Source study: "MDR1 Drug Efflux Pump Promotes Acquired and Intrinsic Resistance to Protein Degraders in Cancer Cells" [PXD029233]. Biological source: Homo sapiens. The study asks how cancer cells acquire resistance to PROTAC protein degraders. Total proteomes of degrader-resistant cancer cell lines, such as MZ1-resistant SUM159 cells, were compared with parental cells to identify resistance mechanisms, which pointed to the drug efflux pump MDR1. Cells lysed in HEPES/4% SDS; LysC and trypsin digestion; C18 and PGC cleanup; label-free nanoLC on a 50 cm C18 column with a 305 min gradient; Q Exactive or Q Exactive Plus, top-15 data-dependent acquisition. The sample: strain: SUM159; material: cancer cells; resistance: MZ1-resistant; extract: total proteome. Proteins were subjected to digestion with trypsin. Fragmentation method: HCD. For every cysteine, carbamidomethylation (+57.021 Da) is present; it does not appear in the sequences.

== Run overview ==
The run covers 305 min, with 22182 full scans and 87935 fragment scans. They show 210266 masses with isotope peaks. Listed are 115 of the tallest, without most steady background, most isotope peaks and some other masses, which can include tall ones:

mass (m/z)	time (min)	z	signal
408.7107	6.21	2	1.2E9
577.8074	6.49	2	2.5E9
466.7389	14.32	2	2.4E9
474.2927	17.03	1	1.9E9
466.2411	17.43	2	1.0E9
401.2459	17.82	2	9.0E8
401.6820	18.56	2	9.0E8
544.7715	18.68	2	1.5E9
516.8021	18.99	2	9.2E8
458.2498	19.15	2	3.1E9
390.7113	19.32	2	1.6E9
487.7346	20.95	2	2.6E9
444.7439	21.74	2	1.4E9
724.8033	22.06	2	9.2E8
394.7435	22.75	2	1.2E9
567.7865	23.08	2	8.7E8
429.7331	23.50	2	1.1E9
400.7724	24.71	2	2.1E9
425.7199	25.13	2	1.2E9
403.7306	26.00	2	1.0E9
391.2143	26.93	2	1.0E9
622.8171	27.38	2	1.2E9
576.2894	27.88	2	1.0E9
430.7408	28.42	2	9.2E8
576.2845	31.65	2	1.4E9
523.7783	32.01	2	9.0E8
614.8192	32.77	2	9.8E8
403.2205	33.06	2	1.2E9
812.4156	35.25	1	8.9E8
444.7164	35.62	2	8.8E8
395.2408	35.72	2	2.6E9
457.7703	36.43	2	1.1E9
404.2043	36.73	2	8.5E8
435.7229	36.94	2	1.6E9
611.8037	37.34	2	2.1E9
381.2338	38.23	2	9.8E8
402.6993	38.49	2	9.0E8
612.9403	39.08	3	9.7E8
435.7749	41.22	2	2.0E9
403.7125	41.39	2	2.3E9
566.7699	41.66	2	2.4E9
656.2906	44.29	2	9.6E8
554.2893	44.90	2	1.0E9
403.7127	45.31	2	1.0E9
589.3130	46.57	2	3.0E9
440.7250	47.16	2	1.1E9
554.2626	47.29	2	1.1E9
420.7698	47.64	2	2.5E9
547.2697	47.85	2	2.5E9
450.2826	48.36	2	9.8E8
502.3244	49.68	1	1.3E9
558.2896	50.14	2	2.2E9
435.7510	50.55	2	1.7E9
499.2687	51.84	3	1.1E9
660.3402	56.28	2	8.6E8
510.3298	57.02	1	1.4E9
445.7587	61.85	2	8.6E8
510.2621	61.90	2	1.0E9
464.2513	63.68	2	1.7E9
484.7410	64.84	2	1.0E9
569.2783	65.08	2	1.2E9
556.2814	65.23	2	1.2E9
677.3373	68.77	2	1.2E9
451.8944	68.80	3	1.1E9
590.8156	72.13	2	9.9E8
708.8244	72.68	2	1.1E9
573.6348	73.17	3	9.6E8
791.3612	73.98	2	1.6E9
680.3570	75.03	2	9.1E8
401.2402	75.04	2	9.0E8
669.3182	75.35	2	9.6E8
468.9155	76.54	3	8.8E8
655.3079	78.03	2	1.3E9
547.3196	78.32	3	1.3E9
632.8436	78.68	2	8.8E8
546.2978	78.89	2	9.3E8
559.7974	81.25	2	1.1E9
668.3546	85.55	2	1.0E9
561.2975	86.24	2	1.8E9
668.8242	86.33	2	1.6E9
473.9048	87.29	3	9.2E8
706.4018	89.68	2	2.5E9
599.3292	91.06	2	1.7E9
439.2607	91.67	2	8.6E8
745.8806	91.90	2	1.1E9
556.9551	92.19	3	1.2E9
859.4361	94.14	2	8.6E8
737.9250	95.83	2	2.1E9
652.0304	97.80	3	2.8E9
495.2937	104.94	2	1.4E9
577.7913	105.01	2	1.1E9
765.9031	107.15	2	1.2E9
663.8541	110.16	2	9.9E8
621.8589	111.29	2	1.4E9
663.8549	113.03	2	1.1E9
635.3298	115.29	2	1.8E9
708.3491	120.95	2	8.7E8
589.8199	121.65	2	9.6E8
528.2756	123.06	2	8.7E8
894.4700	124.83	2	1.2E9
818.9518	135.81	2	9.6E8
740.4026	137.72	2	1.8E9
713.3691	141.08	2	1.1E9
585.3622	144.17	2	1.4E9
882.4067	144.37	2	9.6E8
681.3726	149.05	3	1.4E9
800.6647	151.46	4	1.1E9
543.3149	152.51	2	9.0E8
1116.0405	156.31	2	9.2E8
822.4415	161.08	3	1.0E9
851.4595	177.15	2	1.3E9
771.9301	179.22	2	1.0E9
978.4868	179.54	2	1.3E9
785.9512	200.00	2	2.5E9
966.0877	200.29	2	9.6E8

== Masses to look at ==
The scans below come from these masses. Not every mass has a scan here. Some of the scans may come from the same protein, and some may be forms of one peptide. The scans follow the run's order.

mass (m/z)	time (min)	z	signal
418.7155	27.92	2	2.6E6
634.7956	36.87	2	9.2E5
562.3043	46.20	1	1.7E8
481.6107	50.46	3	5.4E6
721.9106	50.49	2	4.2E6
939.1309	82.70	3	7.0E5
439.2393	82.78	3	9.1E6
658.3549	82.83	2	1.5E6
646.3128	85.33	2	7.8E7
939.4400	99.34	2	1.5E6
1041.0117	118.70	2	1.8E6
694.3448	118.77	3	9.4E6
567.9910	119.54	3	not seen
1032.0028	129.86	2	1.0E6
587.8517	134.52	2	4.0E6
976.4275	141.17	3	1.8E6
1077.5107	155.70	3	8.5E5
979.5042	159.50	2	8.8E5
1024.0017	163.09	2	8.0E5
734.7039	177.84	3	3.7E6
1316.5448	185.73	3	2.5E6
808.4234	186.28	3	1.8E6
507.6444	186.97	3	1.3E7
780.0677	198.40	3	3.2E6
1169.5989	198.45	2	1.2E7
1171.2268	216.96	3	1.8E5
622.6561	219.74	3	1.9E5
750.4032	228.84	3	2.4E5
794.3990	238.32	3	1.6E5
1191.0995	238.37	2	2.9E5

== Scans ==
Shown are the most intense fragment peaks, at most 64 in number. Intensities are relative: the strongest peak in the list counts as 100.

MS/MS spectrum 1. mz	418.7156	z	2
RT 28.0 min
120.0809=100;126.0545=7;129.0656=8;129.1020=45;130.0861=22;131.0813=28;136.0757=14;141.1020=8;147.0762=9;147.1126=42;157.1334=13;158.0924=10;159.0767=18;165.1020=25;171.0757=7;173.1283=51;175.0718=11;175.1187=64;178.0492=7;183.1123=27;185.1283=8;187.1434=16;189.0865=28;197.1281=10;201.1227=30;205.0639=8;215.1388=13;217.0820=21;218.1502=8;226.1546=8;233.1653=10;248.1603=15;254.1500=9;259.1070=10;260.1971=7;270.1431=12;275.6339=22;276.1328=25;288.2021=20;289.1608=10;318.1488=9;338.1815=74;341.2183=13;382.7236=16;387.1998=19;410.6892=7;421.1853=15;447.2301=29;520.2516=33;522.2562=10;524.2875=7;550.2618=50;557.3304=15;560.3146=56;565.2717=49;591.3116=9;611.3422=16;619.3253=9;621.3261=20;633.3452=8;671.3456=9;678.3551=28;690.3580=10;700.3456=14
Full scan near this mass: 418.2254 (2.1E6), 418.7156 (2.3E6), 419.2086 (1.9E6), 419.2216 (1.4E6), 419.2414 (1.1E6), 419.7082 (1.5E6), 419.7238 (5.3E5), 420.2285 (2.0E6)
Explained peaks:
120.0809 → imm(F)
175.1187 → y1
565.2717 → y4
678.3551 → y5
131.0813 → a2
159.0767 → b2
158.0924 → y1-NH3
289.1608 → y2
254.1500 → b3-H2O
Possible identities:
#1 SALFENR [0.90]
Source protein: Protein KTI12 homolog (KTI12, Q96EK9)
Likely also present: M(+15.99)GLVMDR (2+, m/z 419.20): b2 205.0639, b3 318.1488, y3 421.1853, y4 520.2516, y6 690.3580

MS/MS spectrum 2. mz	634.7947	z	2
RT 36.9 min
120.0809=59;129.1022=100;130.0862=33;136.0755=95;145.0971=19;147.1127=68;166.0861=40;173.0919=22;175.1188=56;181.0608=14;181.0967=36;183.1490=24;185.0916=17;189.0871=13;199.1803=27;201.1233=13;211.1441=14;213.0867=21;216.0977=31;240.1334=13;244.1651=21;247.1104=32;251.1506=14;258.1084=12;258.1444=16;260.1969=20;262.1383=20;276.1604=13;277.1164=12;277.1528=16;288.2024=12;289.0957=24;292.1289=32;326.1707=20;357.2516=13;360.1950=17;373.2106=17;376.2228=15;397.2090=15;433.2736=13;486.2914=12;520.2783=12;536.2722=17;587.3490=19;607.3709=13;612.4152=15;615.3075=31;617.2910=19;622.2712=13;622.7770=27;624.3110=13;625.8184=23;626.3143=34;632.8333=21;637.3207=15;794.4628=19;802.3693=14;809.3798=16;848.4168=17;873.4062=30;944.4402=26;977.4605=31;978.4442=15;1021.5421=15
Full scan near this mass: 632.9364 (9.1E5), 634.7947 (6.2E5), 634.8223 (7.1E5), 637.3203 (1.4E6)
Explained peaks:
129.1022 → y1-H2O
136.0755 → imm(Y)
147.1127 → y1
130.0862 → y1-NH3
292.1289 → b2
977.4605 → y8
848.4168 → y7
520.2783 → y4
Possible identities:
#1 YQEAQEEIMK [0.90]
Source protein: Ankycorbin (RAI14, Q9P0K7)

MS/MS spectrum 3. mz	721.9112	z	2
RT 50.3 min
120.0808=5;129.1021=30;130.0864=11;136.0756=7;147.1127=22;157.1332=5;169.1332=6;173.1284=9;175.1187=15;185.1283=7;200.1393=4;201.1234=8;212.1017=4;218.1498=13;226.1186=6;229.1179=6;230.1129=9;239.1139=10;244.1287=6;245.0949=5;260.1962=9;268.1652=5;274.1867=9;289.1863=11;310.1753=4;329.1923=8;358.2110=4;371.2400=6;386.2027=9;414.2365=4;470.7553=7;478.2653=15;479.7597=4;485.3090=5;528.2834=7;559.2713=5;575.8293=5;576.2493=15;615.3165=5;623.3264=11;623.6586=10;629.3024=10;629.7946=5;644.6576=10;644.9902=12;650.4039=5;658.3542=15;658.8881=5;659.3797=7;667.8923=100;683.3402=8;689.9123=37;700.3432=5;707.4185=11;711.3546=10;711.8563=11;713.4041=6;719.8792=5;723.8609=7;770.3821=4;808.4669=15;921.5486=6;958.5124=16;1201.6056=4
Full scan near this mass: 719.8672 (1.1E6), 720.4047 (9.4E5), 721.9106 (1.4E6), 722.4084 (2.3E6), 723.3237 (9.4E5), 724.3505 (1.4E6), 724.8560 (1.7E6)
Explained peaks:
689.9123 → prec-CH4SO 2+
129.1021 → y1-H2O
147.1127 → y1
958.5124 → b8
218.1498 → y2
289.1863 → y3
130.0864 → y1-NH3
201.1234 → y2-NH3
528.2834 → b9 2+
470.7553 → b8-H2O 2+
485.3090 → y5
200.1393 → y2-H2O
479.7597 → b8 2+
Possible identities:
#1 RNVM(+15.99)ILTNPVAAK [0.90]
Source protein: Testin (TES, Q9UGI8)

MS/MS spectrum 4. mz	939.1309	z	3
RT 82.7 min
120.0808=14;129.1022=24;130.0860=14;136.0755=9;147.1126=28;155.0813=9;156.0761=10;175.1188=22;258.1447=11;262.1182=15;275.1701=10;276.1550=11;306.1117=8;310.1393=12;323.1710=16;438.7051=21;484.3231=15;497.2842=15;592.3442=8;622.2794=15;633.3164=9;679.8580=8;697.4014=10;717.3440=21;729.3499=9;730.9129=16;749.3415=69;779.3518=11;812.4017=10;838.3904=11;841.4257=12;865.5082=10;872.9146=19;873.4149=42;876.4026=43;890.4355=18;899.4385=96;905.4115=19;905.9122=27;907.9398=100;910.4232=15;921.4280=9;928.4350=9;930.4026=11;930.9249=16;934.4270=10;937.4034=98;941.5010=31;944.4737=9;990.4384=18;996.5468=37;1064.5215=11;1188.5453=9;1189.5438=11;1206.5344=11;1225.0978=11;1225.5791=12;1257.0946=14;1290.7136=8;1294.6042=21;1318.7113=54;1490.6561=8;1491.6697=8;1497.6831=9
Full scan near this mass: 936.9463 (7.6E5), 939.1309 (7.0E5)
Explained peaks:
749.3415 → y14 2+
1318.7113 → b13
876.4026 → y8
996.5468 → b10
717.3440 → y14-CH4SO 2+
438.7051 → y8 2+
323.1710 → internal PPQ
622.2794 → internal PPDPSQ
910.4232 → y17 2+
310.1393 → internal PPD
1189.5438 → y11 iso1
779.3518 → y7
812.4017 → y8-CH4SO
697.4014 → b7
156.0761 → y1
1497.6831 → y14
1188.5453 → y11
1290.7136 → a13
Possible identities:
#1 RATLGPTPTTPPQPPDPSQPPPGPM(+15.99)QH [0.90]
Source protein: E3 ubiquitin-protein ligase PPP1R11 (PPP1R11, O60927)

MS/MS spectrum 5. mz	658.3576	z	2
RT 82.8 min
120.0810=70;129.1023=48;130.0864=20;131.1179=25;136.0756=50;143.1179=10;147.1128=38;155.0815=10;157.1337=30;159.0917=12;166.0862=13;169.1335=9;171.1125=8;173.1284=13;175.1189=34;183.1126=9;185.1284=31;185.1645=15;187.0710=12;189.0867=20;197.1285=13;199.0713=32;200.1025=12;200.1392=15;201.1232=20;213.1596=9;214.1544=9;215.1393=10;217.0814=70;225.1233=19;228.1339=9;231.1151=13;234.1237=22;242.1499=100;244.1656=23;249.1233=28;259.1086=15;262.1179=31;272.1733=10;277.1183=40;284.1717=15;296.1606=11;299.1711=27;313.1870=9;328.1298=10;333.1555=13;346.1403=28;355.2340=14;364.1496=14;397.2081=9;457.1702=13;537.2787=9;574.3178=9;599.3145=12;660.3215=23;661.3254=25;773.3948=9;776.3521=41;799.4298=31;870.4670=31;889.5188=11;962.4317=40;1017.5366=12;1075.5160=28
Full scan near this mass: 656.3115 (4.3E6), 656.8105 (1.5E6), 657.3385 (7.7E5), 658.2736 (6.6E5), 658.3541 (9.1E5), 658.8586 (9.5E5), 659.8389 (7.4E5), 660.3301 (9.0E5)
Explained peaks:
120.0810 → imm(F)
129.1023 → y1-H2O
147.1128 → y1
799.4298 → y7
185.1284 → b2
870.4670 → y8
157.1337 → a2
299.1711 → b3
130.0864 → y1-NH3
284.1717 → y2
333.1555 → internal ANF
599.3145 → y5
1017.5366 → y9
Possible identities:
#1 LANFASLSDLHK [0.99]
Source protein: Acyl-coenzyme A diphosphatase NUDT19 (NUDT19, A8MXV4)

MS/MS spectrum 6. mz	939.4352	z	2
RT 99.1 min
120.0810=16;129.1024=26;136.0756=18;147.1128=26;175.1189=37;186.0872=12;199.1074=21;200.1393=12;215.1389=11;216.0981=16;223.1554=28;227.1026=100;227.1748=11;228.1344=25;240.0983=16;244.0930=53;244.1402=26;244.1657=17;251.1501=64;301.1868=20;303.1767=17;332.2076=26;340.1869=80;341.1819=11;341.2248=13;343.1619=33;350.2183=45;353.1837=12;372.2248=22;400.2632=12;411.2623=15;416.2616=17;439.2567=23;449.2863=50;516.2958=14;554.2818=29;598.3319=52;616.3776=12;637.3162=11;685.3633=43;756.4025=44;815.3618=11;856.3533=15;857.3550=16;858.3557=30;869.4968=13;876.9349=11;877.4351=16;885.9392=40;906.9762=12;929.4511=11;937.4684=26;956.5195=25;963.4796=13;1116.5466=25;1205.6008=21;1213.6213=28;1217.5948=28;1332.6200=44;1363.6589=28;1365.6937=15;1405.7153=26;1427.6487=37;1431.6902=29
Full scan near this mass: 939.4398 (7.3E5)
Explained peaks:
227.1026 → b2
340.1869 → b3
175.1189 → y1
554.2818 → b5
439.2567 → b4
199.1074 → a2
411.2623 → a4
637.3162 → b6-H2O
815.3618 → b7
Possible identities:
#1 PEIVDTCSLASP(+15.99)ASVCR [0.35]
Source protein: Leukotriene A-4 hydrolase (LTA4H, P09960), if the peptide is right

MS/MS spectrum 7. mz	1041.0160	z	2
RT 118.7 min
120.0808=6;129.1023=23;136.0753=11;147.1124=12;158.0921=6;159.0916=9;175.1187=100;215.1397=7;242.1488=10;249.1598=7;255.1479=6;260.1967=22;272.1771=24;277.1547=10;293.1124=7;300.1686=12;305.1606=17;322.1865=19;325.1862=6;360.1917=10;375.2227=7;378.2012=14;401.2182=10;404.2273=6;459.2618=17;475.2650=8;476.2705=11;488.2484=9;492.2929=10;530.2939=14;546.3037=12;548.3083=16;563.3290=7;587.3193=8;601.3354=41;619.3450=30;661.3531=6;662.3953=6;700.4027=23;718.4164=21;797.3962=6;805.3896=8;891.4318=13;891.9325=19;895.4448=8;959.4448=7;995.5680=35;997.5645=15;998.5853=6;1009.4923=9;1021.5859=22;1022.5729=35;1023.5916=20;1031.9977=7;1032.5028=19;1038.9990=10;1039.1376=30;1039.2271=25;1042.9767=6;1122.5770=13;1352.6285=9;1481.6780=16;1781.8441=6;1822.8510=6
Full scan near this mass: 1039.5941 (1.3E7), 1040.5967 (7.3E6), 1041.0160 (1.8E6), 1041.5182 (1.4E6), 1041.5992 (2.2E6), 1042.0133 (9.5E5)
Explained peaks:
272.1771 → a2
129.1023 → y1-H2O
260.1967 → y2
891.9325 → y16 2+ iso1
1032.5028 → prec-NH3 2+
1481.6780 → y13
891.4318 → y16 2+
1122.5770 → y10
300.1686 → b2
147.1124 → y1
476.2705 → y4
401.2182 → b3
1352.6285 → y12
159.0916 → imm(W)
1009.4923 → y9
895.4448 → y8
805.3896 → y14 2+
375.2227 → y3
1031.9977 → prec-H2O 2+
959.4448 → b8
1781.8441 → y16
661.3531 → y6
120.0808 → imm(F)
Possible identities:
#1 WITAKEDDLNSFNATDLK [0.99]
Source protein: Leukotriene A-4 hydrolase (LTA4H, P09960)

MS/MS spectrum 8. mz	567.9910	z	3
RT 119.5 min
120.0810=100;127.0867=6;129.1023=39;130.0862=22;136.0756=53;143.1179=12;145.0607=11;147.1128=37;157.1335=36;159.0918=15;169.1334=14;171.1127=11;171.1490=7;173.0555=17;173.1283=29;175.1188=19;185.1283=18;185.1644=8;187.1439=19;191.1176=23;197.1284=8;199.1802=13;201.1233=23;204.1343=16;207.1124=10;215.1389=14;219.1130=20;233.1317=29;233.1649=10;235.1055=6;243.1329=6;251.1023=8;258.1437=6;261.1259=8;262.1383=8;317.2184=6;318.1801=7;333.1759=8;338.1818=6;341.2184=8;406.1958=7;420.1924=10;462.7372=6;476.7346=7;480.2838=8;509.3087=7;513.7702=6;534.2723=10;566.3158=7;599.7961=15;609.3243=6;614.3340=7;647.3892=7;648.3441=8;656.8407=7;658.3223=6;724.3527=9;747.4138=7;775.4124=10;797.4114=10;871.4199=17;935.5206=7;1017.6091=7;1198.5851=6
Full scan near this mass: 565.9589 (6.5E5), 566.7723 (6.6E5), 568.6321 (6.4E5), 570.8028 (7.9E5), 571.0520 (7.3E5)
Explained peaks:
129.1023 → y1-H2O
147.1128 → y1
157.1335 → a2
130.0862 → y1-NH3
185.1283 → b2
509.3087 → y10 2+
1017.6091 → y10
647.3892 → y6
Possible identities:
#1 ALEEAAVTGVLSLSGRK picked at isotope +1 [0.50]
Source protein: DISP complex protein LRCH3 (LRCH3, Q96II8), if the peptide is right

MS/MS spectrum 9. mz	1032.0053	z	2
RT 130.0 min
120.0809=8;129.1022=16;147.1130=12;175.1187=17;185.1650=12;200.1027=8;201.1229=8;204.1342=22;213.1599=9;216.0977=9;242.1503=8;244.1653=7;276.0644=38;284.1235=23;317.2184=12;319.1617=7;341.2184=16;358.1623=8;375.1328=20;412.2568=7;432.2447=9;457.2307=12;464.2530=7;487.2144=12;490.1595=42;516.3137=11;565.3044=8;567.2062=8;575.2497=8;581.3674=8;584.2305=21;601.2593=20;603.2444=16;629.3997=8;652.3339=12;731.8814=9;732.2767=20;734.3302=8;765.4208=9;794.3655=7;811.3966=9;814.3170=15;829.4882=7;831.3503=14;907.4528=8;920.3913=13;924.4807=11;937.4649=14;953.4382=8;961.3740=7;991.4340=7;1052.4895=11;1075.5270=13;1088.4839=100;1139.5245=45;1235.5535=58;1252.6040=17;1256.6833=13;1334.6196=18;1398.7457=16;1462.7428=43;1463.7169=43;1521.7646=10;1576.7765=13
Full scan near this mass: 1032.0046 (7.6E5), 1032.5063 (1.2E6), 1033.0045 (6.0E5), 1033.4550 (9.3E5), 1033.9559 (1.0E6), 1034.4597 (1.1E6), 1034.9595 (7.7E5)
Explained peaks:
1139.5245 → y11
1462.7428 → y14
204.1342 → y2
584.2305 → b6-NH3
601.2593 → b6
1252.6040 → y12
129.1022 → a2
1398.7457 → y14-CH4SO
937.4649 → y9
1075.5270 → y11-CH4SO
1576.7765 → y15
147.1130 → y1
317.2184 → y3
487.2144 → b5
652.3339 → y6
924.4807 → b9
1052.4895 → y10
811.3966 → b8
731.8814 → y14 2+
765.4208 → y7
907.4528 → b9-NH3
565.3044 → y5
794.3655 → b8-NH3
464.2530 → y4
Possible identities:
#1 VGDSQNPLLSDGDLSTM(+15.99)IGK [0.99]
Source protein: Transcription initiation factor IIB (GTF2B, Q00403)

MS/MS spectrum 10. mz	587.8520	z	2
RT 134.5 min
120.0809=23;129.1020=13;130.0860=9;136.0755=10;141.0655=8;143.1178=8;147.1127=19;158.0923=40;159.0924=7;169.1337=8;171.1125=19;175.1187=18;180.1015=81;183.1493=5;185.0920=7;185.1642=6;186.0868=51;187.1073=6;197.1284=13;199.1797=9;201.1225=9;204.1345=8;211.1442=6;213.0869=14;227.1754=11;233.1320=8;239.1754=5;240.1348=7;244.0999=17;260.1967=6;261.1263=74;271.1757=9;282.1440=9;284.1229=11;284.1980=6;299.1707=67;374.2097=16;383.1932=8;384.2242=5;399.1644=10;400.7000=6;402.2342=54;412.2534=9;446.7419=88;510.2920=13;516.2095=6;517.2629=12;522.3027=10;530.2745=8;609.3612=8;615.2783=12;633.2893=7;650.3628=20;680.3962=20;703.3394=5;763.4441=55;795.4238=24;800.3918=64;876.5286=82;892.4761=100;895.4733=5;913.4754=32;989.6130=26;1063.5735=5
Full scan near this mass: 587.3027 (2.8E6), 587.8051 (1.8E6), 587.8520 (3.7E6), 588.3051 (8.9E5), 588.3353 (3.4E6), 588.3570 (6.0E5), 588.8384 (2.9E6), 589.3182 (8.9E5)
Explained peaks:
876.5286 → y7
299.1707 → b3
763.4441 → y6
186.0868 → b2
158.0923 → a2
989.6130 → y8
120.0809 → imm(F)
650.3628 → y5
175.1187 → y1
522.3027 → y4
271.1757 → a3
282.1440 → b3-NH3
412.2534 → b4
Possible identities:
#1 NAIIIQSFIR [0.99]
Source protein: Ubiquitin-protein ligase E3C (UBE3C, Q15386)
Likely also present: IM(+15.99)LPWDPTGK (2+, m/z 587.30): y1 147.1127, y2 204.1345, b2 261.1263, b3 374.2097, y4 402.2342, y5 517.2629, y6 703.3394, y7 800.3918, y8 913.4754

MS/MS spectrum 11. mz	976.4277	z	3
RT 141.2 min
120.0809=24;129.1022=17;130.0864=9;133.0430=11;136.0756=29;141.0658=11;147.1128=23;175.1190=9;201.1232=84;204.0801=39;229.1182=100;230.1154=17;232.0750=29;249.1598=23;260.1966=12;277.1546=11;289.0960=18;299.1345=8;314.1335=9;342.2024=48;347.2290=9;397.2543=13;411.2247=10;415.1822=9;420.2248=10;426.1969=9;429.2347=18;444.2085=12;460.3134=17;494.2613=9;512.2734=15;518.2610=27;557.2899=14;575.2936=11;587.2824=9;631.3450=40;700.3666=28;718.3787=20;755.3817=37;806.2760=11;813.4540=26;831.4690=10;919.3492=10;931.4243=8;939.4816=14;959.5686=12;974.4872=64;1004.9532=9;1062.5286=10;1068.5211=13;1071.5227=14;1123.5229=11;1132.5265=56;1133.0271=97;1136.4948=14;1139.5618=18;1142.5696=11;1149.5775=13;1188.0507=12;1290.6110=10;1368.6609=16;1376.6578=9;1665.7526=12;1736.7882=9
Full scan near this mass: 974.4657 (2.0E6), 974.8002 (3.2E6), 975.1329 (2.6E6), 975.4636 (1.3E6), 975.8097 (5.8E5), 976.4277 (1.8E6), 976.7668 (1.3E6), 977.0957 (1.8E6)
Explained peaks:
204.0801 → a2
232.0750 → b2
136.0756 → imm(Y)
120.0809 → imm(F)
147.1128 → y1
289.0960 → b3
1139.5618 → y9
129.1022 → y1-H2O
1368.6609 → y11
939.4816 → y7
1068.5211 → y8
397.2543 → y3
260.1966 → y2
806.2760 → b7
133.0430 → a1
130.0864 → y1-NH3
1004.9532 → y16 2+
931.4243 → y15 2+
Possible identities:
#1 CAGCDELIFSNEYTQAENQNWHLK [0.99]
Source protein: Testin (TES, Q9UGI8)

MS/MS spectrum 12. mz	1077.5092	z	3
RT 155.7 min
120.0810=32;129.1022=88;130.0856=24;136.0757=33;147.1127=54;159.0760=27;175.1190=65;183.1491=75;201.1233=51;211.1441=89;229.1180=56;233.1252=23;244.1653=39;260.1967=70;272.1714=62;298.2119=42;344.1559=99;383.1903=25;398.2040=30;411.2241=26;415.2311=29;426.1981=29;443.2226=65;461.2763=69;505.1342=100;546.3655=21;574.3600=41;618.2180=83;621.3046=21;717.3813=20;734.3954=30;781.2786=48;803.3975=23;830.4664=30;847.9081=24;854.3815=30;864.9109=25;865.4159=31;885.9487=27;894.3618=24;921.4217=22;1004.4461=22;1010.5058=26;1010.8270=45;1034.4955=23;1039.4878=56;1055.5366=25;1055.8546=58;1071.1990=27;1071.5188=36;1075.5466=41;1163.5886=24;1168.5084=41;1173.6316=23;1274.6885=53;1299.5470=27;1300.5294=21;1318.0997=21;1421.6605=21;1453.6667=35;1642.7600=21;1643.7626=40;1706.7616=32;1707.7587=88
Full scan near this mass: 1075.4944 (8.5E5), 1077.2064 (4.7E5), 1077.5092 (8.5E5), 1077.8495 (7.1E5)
Explained peaks:
211.1441 → b2
129.1022 → y1-H2O
183.1491 → a2
260.1967 → y2
1055.8546 → prec-CH4SO 3+
1039.4878 → y27 3+
147.1127 → y1
1453.6667 → y25 2+
136.0757 → imm(Y)
120.0810 → imm(F)
130.0856 → y1-NH3
1004.4461 → y17-NH3 2+
1318.0997 → y22 2+
1421.6605 → y25-CH4SO 2+
Possible identities:
#1 LPIGDVATQYFADRDM(+15.99)FCAGRVPEEDLK picked at isotope +1 [0.60]
Source protein: T-complex protein 1 subunit eta (CCT7, Q99832), if the peptide is right

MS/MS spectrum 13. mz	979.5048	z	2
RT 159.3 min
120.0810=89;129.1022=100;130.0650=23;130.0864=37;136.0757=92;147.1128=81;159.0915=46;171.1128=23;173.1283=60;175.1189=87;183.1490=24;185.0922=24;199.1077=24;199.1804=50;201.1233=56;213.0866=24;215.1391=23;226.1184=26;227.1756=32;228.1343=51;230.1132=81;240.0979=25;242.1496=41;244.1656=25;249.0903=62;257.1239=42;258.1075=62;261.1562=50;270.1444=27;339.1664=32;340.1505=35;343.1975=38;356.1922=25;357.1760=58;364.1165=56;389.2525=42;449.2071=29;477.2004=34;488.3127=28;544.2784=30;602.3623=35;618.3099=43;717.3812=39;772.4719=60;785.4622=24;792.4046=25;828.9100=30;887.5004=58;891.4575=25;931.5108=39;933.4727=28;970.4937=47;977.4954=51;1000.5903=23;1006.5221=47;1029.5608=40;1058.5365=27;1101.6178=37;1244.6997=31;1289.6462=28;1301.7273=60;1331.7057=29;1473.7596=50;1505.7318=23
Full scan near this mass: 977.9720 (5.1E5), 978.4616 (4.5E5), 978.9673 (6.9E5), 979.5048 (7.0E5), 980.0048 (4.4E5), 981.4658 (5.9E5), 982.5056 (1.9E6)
Explained peaks:
120.0810 → imm(F)
175.1189 → y1
230.1132 → a2
258.1075 → b2
772.4719 → y7
1301.7273 → y12
357.1760 → b3
887.5004 → y8
1473.7596 → y14
970.4937 → prec-H2O 2+
389.2525 → y3
602.3623 → y5
340.1505 → b3-NH3
339.1664 → b3-H2O
1244.6997 → y11
488.3127 → y4
792.4046 → y15-H2O 2+
240.0979 → b2-H2O
1000.5903 → y9
Possible identities:
#1 QEVQGDGPFLDGINVTIR [0.99]
Source protein: Ubiquitin-protein ligase E3C (UBE3C, Q15386)
Likely also present: M(+15.99)TDIM(+15.99)TEGITIVEDINK (2+, m/z 977.97): y1 147.1128, b2 249.0903, y2 261.1562, b3 364.1165, b4 477.2004, y5 618.3099, y6 717.3812, y8 931.5108, y10 1101.6178, y12 1331.7057

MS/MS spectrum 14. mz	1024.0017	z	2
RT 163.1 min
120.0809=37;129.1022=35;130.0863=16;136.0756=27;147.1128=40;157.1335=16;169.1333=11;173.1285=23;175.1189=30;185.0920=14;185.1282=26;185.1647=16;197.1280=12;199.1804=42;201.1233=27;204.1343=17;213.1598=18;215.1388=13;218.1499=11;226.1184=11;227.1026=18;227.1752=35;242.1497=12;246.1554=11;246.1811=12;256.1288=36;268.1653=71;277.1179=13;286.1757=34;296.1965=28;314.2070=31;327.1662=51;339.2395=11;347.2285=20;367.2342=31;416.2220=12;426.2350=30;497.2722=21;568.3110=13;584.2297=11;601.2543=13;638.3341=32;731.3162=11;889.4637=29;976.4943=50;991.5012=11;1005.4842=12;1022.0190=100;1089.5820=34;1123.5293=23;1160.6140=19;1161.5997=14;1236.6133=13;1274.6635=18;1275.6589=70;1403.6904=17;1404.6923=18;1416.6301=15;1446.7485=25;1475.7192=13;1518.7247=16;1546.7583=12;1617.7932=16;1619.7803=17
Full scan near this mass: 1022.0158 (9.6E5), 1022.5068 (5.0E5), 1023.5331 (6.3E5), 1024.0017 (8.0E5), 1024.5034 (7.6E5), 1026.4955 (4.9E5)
Relative to scan 9, the neutral mass is about 16.01 Da lighter. Recurring here: that scan's b6, y1 and y2. Shifted by that mass: scan 9's y11 to 1123.5293, y12 to 1236.6133, y14 to 1446.7485.
Explained peaks:
147.1128 → y1
129.1022 → a2
1446.7485 → y14
1123.5293 → y11
204.1343 → y2
130.0863 → y1-NH3
601.2543 → b6
1236.6133 → y12
584.2297 → b6-NH3
Possible identities:
#1 VGDSQNPLLSDGDLSTMIGK [0.90]
Source protein: Transcription initiation factor IIB (GTF2B, Q00403)

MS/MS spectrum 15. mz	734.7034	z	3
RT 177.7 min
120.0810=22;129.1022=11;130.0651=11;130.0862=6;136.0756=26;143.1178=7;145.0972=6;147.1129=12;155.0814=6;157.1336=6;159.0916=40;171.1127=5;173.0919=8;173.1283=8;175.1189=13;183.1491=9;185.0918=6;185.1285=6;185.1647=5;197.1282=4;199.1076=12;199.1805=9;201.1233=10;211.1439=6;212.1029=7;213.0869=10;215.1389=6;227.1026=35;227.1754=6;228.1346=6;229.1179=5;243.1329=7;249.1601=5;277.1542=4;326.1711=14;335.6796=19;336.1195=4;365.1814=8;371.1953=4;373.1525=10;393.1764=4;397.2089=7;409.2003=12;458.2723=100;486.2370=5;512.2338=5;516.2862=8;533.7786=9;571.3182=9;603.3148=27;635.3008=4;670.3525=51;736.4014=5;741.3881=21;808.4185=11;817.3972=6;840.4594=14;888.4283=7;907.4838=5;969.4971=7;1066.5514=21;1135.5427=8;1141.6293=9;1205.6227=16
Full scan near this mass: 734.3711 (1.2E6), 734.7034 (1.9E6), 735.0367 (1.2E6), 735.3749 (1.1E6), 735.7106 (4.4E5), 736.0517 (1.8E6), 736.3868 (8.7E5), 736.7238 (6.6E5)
Explained peaks: none made
Possible identities: unidentified

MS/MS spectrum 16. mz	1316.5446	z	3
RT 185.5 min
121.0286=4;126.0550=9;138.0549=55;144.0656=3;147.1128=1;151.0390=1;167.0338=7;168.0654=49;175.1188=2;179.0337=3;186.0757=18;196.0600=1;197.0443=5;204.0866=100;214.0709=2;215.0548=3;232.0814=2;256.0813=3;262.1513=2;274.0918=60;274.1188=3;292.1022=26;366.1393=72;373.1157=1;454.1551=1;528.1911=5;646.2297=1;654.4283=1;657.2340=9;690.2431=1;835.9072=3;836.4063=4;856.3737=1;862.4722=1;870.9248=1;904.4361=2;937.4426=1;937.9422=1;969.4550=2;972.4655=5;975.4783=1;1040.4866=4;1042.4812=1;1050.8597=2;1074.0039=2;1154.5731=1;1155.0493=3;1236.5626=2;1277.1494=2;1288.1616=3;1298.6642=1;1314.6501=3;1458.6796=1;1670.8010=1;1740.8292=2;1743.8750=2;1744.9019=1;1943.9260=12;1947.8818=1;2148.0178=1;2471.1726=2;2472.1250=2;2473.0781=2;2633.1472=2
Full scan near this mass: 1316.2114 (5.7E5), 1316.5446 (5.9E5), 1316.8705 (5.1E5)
Explained peaks:
204.0866 → HexNAc
366.1393 → HexHexNAc
274.0918 → NeuAc-H2O
138.0549 → HexNAc fragment
168.0654 → HexNAc-2H2O
292.1022 → NeuAc
186.0757 → HexNAc-H2O
1943.9260 → Y1
657.2340 → HexHexNAcNeuAc
528.1911 → Hex2HexNAc
972.4655 → Y1 2+
1040.4866 → b9
144.0656 → HexNAc fragment
274.1188 → b2
969.4550 → b8
175.1188 → y1
2633.1472 → Y5
1074.0039 → Y2 2+
262.1513 → y2
1740.8292 → Y0
373.1157 → internal CPD
870.9248 → Y0 2+
646.2297 → b5
856.3737 → b7
Possible identities:
#1 LCPDCPLLAPLN(+2204.77)DSR picked at isotope +2 [0.90]
Source protein: Alpha-2-HS-glycoprotein (AHSG, P12763, Bos taurus), a common contaminant

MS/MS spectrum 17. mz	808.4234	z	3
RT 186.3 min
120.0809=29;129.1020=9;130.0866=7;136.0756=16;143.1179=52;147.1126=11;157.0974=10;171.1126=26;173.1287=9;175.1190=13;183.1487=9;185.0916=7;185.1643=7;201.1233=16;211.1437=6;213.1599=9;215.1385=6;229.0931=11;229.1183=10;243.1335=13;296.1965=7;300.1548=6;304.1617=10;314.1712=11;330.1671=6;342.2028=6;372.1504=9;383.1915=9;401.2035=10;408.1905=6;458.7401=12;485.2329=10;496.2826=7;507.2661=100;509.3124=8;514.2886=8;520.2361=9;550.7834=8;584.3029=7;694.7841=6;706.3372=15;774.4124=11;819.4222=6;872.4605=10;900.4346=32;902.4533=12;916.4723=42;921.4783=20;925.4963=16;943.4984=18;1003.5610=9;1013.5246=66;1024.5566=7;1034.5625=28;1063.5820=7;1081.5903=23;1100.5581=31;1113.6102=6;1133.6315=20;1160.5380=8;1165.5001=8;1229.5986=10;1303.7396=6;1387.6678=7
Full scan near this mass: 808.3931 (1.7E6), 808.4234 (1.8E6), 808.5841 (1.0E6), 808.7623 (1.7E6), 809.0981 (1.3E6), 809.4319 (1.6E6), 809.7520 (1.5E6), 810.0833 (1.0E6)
Explained peaks:
507.2661 → y9 2+
1013.5246 → y9
143.1179 → a2
916.4723 → y8
1100.5581 → y10
171.1126 → b2
1081.5903 → b11
201.1233 → internal LS
925.4963 → b9
706.3372 → y6
243.1335 → internal LE
175.1190 → y1
458.7401 → y8 2+
229.1183 → internal LD
1229.5986 → y11
304.1617 → y2
157.0974 → internal VG
173.1287 → internal LS-CO
183.1487 → internal PL-CO
520.2361 → y4
129.1020 → internal VG-CO
509.3124 → b5
550.7834 → y10 2+
185.0916 → internal SP
1063.5820 → b11-H2O
300.1548 → internal GLE
819.4222 → y7
330.1671 → internal TLD
211.1437 → internal PL
215.1385 → internal TL
Possible identities:
#1 IGPLQSTLDVGLESPPLSVSEER [0.90]
Source protein: Ubiquitin-protein ligase E3C (UBE3C, Q15386)

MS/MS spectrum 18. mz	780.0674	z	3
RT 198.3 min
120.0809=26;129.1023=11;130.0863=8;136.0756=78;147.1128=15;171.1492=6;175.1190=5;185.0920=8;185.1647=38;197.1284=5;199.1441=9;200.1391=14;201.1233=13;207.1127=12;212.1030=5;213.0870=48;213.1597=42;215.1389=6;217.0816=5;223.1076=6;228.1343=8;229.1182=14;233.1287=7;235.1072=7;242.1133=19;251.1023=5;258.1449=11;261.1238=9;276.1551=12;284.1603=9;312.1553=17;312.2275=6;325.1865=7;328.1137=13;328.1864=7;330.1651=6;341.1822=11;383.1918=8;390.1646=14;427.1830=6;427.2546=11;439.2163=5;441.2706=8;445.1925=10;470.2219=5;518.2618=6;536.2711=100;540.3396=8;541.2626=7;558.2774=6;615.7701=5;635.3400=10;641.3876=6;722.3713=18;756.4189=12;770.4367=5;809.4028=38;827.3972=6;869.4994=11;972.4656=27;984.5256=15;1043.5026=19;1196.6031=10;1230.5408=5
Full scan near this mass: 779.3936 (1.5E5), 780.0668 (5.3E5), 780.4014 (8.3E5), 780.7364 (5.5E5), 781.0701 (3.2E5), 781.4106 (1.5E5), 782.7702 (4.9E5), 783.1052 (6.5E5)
Explained peaks:
536.2711 → y4
136.0756 → imm(Y)
213.0870 → internal DP
213.1597 → b2
185.1647 → a2
809.4028 → y7
972.4656 → y8
1043.5026 → y9
722.3713 → y6
312.1553 → internal PDV
984.5256 → b9
147.1128 → y1
390.1646 → internal PYE
229.1182 → internal DL
328.1137 → internal DPD
201.1233 → internal DL-CO
276.1551 → y2
756.4189 → b7
207.1127 → internal AY-CO
129.1023 → y1-H2O
869.4994 → b8
427.2546 → b4
258.1449 → y2-H2O
1196.6031 → b11
445.1925 → internal DLTD
635.3400 → y5
199.1441 → internal VV
261.1238 → internal PY
284.1603 → internal SVP
540.3396 → b5
185.0920 → internal DP-CO
130.0863 → y1-NH3
383.1918 → internal PDVA
233.1287 → internal PY-CO
235.1072 → internal AY
328.1864 → internal VDL
427.1830 → internal DPDV
641.3876 → b6
330.1651 → internal DLT
223.1076 → internal YS-CO
312.2275 → b3
518.2618 → y4-H2O
171.1492 → internal VV-CO
215.1389 → internal LT
197.1284 → internal VP
217.0816 → internal TD
439.2163 → y3
251.1023 → internal YS
Possible identities:
#1 LVVDLTDIDPDVAYSSVPYEK [0.90]
Source protein: Leukotriene A-4 hydrolase (LTA4H, P09960)

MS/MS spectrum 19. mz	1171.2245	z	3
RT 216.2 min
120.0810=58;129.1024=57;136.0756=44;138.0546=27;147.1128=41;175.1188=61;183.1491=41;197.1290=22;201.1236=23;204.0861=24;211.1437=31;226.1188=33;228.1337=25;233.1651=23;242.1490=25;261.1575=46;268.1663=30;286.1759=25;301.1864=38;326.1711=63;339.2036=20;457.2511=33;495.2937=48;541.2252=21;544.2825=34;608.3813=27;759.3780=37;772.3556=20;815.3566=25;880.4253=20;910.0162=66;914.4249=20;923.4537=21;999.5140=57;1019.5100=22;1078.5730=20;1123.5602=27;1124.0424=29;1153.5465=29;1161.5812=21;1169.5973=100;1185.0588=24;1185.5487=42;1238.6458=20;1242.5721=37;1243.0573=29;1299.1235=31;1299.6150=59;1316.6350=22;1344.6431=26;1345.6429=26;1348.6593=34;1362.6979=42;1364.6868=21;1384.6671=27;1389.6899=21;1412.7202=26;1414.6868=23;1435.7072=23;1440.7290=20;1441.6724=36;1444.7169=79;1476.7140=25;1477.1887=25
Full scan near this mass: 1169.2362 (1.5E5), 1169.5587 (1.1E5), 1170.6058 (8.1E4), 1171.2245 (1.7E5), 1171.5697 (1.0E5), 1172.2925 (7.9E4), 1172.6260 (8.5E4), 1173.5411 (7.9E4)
Explained peaks: none made
Possible identities: unknown

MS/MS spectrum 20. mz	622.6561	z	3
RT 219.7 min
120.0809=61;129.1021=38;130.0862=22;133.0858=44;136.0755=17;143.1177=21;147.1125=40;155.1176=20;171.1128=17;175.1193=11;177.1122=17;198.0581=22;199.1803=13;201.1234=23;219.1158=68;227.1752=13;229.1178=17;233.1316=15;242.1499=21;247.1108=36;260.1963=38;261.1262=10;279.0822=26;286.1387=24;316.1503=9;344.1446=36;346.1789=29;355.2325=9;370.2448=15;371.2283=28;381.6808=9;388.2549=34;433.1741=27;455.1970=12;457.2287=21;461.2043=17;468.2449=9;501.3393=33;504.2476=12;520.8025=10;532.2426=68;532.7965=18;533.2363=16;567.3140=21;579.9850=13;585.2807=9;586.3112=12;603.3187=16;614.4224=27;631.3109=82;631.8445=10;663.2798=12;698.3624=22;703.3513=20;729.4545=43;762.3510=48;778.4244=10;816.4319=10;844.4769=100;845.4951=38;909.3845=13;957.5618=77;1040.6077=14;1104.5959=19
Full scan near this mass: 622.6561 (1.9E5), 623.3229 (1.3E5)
Explained peaks:
844.4769 → y7
631.3109 → b6
957.5618 → y8
219.1158 → a2
532.2426 → b5
762.3510 → b7
729.4545 → y6
147.1125 → y1
129.1021 → y1-H2O
260.1963 → y2
247.1108 → b2
344.1446 → internal LDD
388.2549 → y3
501.3393 → y4
346.1789 → b3
371.2283 → y3-NH3
614.4224 → y5
279.0822 → internal MM(+15.99)
286.1387 → internal VDA
201.1234 → internal LD-CO
130.0862 → y1-NH3
242.1499 → internal LQ
143.1177 → internal AV-CO
567.3140 → b6-CH4SO
457.2287 → internal LDDL
1104.5959 → y9
171.1128 → internal AV
461.2043 → b4
229.1178 → internal LD
603.3187 → a6
233.1316 → internal M(+15.99)L-CO
370.2448 → y3-H2O
199.1803 → internal LL-CO
227.1752 → internal LL
909.3845 → b8
504.2476 → a5
261.1262 → internal M(+15.99)L
355.2325 → internal LLQ
468.2449 → b5-CH4SO
Possible identities:
#1 M(+15.99)VVDAVMM(+15.99)LDDLLQLK [0.99]
Source protein: T-complex protein 1 subunit eta (CCT7, Q99832)

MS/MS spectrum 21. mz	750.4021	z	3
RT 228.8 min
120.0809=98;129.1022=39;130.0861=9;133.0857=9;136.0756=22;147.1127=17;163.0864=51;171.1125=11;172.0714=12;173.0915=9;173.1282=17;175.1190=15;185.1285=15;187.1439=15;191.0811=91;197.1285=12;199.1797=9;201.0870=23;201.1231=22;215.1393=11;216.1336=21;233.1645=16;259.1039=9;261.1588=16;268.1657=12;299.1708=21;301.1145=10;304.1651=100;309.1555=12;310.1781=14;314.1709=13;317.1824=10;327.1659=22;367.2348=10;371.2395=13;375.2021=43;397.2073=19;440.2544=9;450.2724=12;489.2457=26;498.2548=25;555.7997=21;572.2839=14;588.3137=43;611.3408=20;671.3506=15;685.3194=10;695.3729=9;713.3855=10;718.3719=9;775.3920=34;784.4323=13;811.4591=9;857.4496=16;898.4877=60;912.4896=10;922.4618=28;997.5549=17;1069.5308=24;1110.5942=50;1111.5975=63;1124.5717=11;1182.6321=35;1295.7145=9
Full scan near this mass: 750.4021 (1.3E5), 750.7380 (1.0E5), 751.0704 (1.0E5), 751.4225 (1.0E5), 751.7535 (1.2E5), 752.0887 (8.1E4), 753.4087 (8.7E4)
Explained peaks:
120.0809 → imm(F)
129.1022 → y1-H2O
775.3920 → y8
922.4618 → y9
1069.5308 → y10
201.1231 → y4-NH3 2+
147.1127 → y1
268.1657 → internal PVA
172.0714 → b2
301.1145 → internal AND
367.2348 → internal PVAV
259.1039 → b3
718.3719 → y7
130.0861 → y1-NH3
Possible identities:
#1 GNSLDIPVAVTIFFGANDSALK [0.90]
Source protein: Isoamyl acetate-hydrolyzing esterase 1 homolog (IAH1, Q2TAA2)

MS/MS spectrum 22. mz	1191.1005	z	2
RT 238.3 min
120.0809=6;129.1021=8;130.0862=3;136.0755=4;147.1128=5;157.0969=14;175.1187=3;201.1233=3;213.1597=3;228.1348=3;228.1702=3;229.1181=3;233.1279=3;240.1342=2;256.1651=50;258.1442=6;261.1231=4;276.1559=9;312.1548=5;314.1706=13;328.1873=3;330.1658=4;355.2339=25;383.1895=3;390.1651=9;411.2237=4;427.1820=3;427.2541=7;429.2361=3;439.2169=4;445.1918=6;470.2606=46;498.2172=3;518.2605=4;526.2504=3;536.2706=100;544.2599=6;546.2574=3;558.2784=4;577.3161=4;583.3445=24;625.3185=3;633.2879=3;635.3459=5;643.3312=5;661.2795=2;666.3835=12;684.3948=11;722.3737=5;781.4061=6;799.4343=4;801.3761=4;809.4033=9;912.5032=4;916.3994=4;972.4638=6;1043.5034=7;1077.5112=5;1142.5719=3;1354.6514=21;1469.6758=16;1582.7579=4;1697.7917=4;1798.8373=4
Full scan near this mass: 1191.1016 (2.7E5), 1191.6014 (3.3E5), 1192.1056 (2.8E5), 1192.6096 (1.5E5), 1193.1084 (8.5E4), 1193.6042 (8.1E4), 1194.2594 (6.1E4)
Against scan 18, this peptide measures about 43.01 Da heavier. Shared peaks include scan 18's y2, y3, y4, y5, y6, y7, y8 and y9. Moved by the same mass: scan 18's b2 to 256.1651, b3 to 355.2339, b4 to 470.2606, b5 to 583.3445, b6 to 684.3948.
Explained peaks:
536.2706 → y4
256.1651 → b2
470.2606 → b4
355.2339 → b3
583.3445 → b5
1354.6514 → y12
1469.6758 → y13
157.0969 → b1
314.1706 → internal VVD
666.3835 → b6-H2O
684.3948 → b6
809.4033 → y7
276.1559 → y2
390.1651 → internal PYE
129.1021 → a1
1043.5034 → y9
427.2541 → internal VVDL
972.4638 → y8
258.1442 → y2-H2O
781.4061 → b7-H2O
445.1918 → internal DLTD
147.1128 → y1
312.1548 → internal PDV
635.3459 → y5
722.3737 → y6
261.1231 → internal PY
1582.7579 → y14
1798.8373 → y16
330.1658 → internal DLT
136.0755 → imm(Y)
439.2169 → y3
912.5032 → b8
518.2605 → y4-H2O
1697.7917 → y15
228.1702 → a2
427.1820 → internal DPDV
1142.5719 → y10
233.1279 → internal PY-CO
229.1181 → internal DL
201.1233 → internal DL-CO
633.2879 → internal PDVAYS
429.2361 → internal VDLT
130.0862 → y1-NH3
328.1873 → internal VDL
546.2574 → internal PDVAY
383.1895 → internal PDVA
Possible identities:
#1 (+43.01)-LVVDLTDIDPDVAYSSVPYEK [0.90]
Source protein: Leukotriene A-4 hydrolase (LTA4H, P09960)

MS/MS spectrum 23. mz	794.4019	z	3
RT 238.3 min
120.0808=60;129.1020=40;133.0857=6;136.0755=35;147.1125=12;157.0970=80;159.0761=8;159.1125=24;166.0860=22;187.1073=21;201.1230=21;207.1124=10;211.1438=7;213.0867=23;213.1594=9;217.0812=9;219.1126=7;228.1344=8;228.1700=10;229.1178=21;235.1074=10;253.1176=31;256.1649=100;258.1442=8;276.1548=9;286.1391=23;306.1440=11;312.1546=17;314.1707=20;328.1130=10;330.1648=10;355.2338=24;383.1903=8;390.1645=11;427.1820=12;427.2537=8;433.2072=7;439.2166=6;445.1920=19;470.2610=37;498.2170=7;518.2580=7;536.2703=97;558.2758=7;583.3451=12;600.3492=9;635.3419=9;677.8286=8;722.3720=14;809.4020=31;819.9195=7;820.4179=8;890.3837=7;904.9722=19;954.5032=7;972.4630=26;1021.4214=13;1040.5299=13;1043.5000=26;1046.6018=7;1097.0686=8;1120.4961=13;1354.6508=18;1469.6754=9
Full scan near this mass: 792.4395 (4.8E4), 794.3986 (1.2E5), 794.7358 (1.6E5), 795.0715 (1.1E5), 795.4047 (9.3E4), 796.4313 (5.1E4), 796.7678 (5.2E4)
The same neutral mass as scan 22, in a different charge state and at about the same time. Recurring here: that scan's y4, y5, y6, y7, y8, y9, y12 and y13.
Explained peaks:
256.1649 → b2
536.2703 → y4
157.0970 → b1
129.1020 → a1
470.2610 → b4
136.0755 → imm(Y)
809.4020 → y7
972.4630 → y8
1043.5000 → y9
159.1125 → internal SV-CO
355.2338 → b3
213.0867 → internal DP
286.1391 → internal DVA
201.1230 → internal DL-CO
187.1073 → internal SV
229.1178 → internal DL
314.1707 → internal VVD
445.1920 → internal DLTD
1354.6508 → y12
312.1546 → internal PDV
722.3720 → y6
427.1820 → internal DPDV
583.3451 → b5
147.1125 → y1
390.1645 → internal PYE
330.1648 → internal DLT
235.1074 → internal AY
207.1124 → internal AY-CO
328.1130 → internal DPD
228.1700 → a2
635.3419 → y5
276.1548 → y2
217.0812 → internal TD
1469.6754 → y13
383.1903 → internal PDVA
427.2537 → internal VVDL
258.1442 → y2-H2O
677.8286 → y12 2+
518.2580 → y4-H2O
439.2166 → y3
Possible identities:
#1 (+43.01)-LVVDLTDIDPDVAYSSVPYEK [0.90]
Source protein: Leukotriene A-4 hydrolase (LTA4H, P09960)

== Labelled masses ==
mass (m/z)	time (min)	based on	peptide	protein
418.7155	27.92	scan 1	SALFENR	KTI12
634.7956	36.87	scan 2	YQEAQEEIMK	RAI14
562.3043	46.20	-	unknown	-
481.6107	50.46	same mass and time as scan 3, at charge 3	RNVM(+15.99)ILTNPVAAK	TES
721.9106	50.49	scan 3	RNVM(+15.99)ILTNPVAAK	TES
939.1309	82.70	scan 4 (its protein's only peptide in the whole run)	RATLGPTPTTPPQPPDPSQPPPGPM(+15.99)QH	PPP1R11 (rests on one peptide)
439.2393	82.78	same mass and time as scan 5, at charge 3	LANFASLSDLHK	NUDT19
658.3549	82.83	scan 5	LANFASLSDLHK	NUDT19
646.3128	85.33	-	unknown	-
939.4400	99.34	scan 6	PEIVDTCSLASP(+15.99)ASVCR (only a guess)	LTA4H, if the peptide is right
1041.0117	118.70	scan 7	WITAKEDDLNSFNATDLK	LTA4H
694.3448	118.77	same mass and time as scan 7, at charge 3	WITAKEDDLNSFNATDLK	LTA4H
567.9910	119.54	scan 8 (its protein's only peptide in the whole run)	ALEEAAVTGVLSLSGRK picked at isotope +1 (only a guess)	LRCH3, if the peptide is right (rests on one peptide)
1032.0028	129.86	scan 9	VGDSQNPLLSDGDLSTM(+15.99)IGK	GTF2B
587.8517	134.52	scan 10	NAIIIQSFIR	UBE3C
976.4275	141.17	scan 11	CAGCDELIFSNEYTQAENQNWHLK	TES
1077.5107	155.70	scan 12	LPIGDVATQYFADRDM(+15.99)FCAGRVPEEDLK picked at isotope +1 (uncertain)	CCT7, if the peptide is right
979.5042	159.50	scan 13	QEVQGDGPFLDGINVTIR	UBE3C
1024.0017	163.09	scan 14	VGDSQNPLLSDGDLSTMIGK	GTF2B
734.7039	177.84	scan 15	unknown	-
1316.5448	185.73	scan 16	LCPDCPLLAPLN(+2204.77)DSR picked at isotope +2	AHSG of Bos taurus, a contaminant
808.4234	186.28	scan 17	IGPLQSTLDVGLESPPLSVSEER	UBE3C
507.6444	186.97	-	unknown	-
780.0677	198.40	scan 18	LVVDLTDIDPDVAYSSVPYEK	LTA4H
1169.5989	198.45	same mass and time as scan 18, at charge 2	LVVDLTDIDPDVAYSSVPYEK	LTA4H
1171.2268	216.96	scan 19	unknown	-
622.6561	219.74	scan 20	M(+15.99)VVDAVMM(+15.99)LDDLLQLK	CCT7
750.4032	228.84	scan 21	GNSLDIPVAVTIFFGANDSALK	IAH1
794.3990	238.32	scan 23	(+43.01)-LVVDLTDIDPDVAYSSVPYEK	LTA4H
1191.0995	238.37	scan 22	(+43.01)-LVVDLTDIDPDVAYSSVPYEK	LTA4H

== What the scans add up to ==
- Scans 3 and 11: 2 peptides of Testin (TES, Q9UGI8). These scans cover residues 89-101 and 301-324 of its 421 residues.
- Scans 7, 18, 22 and 23: 2 peptides of Leukotriene A-4 hydrolase (LTA4H, P09960). These scans cover residues 366-386 and 476-493 of its 611 residues. Scan 6 may belong here too.
- Scans 10, 13 and 17: 3 peptides of Ubiquitin-protein ligase E3C (UBE3C, Q15386). These scans cover residues 48-57, 659-681 and 711-728 of its 1083 residues.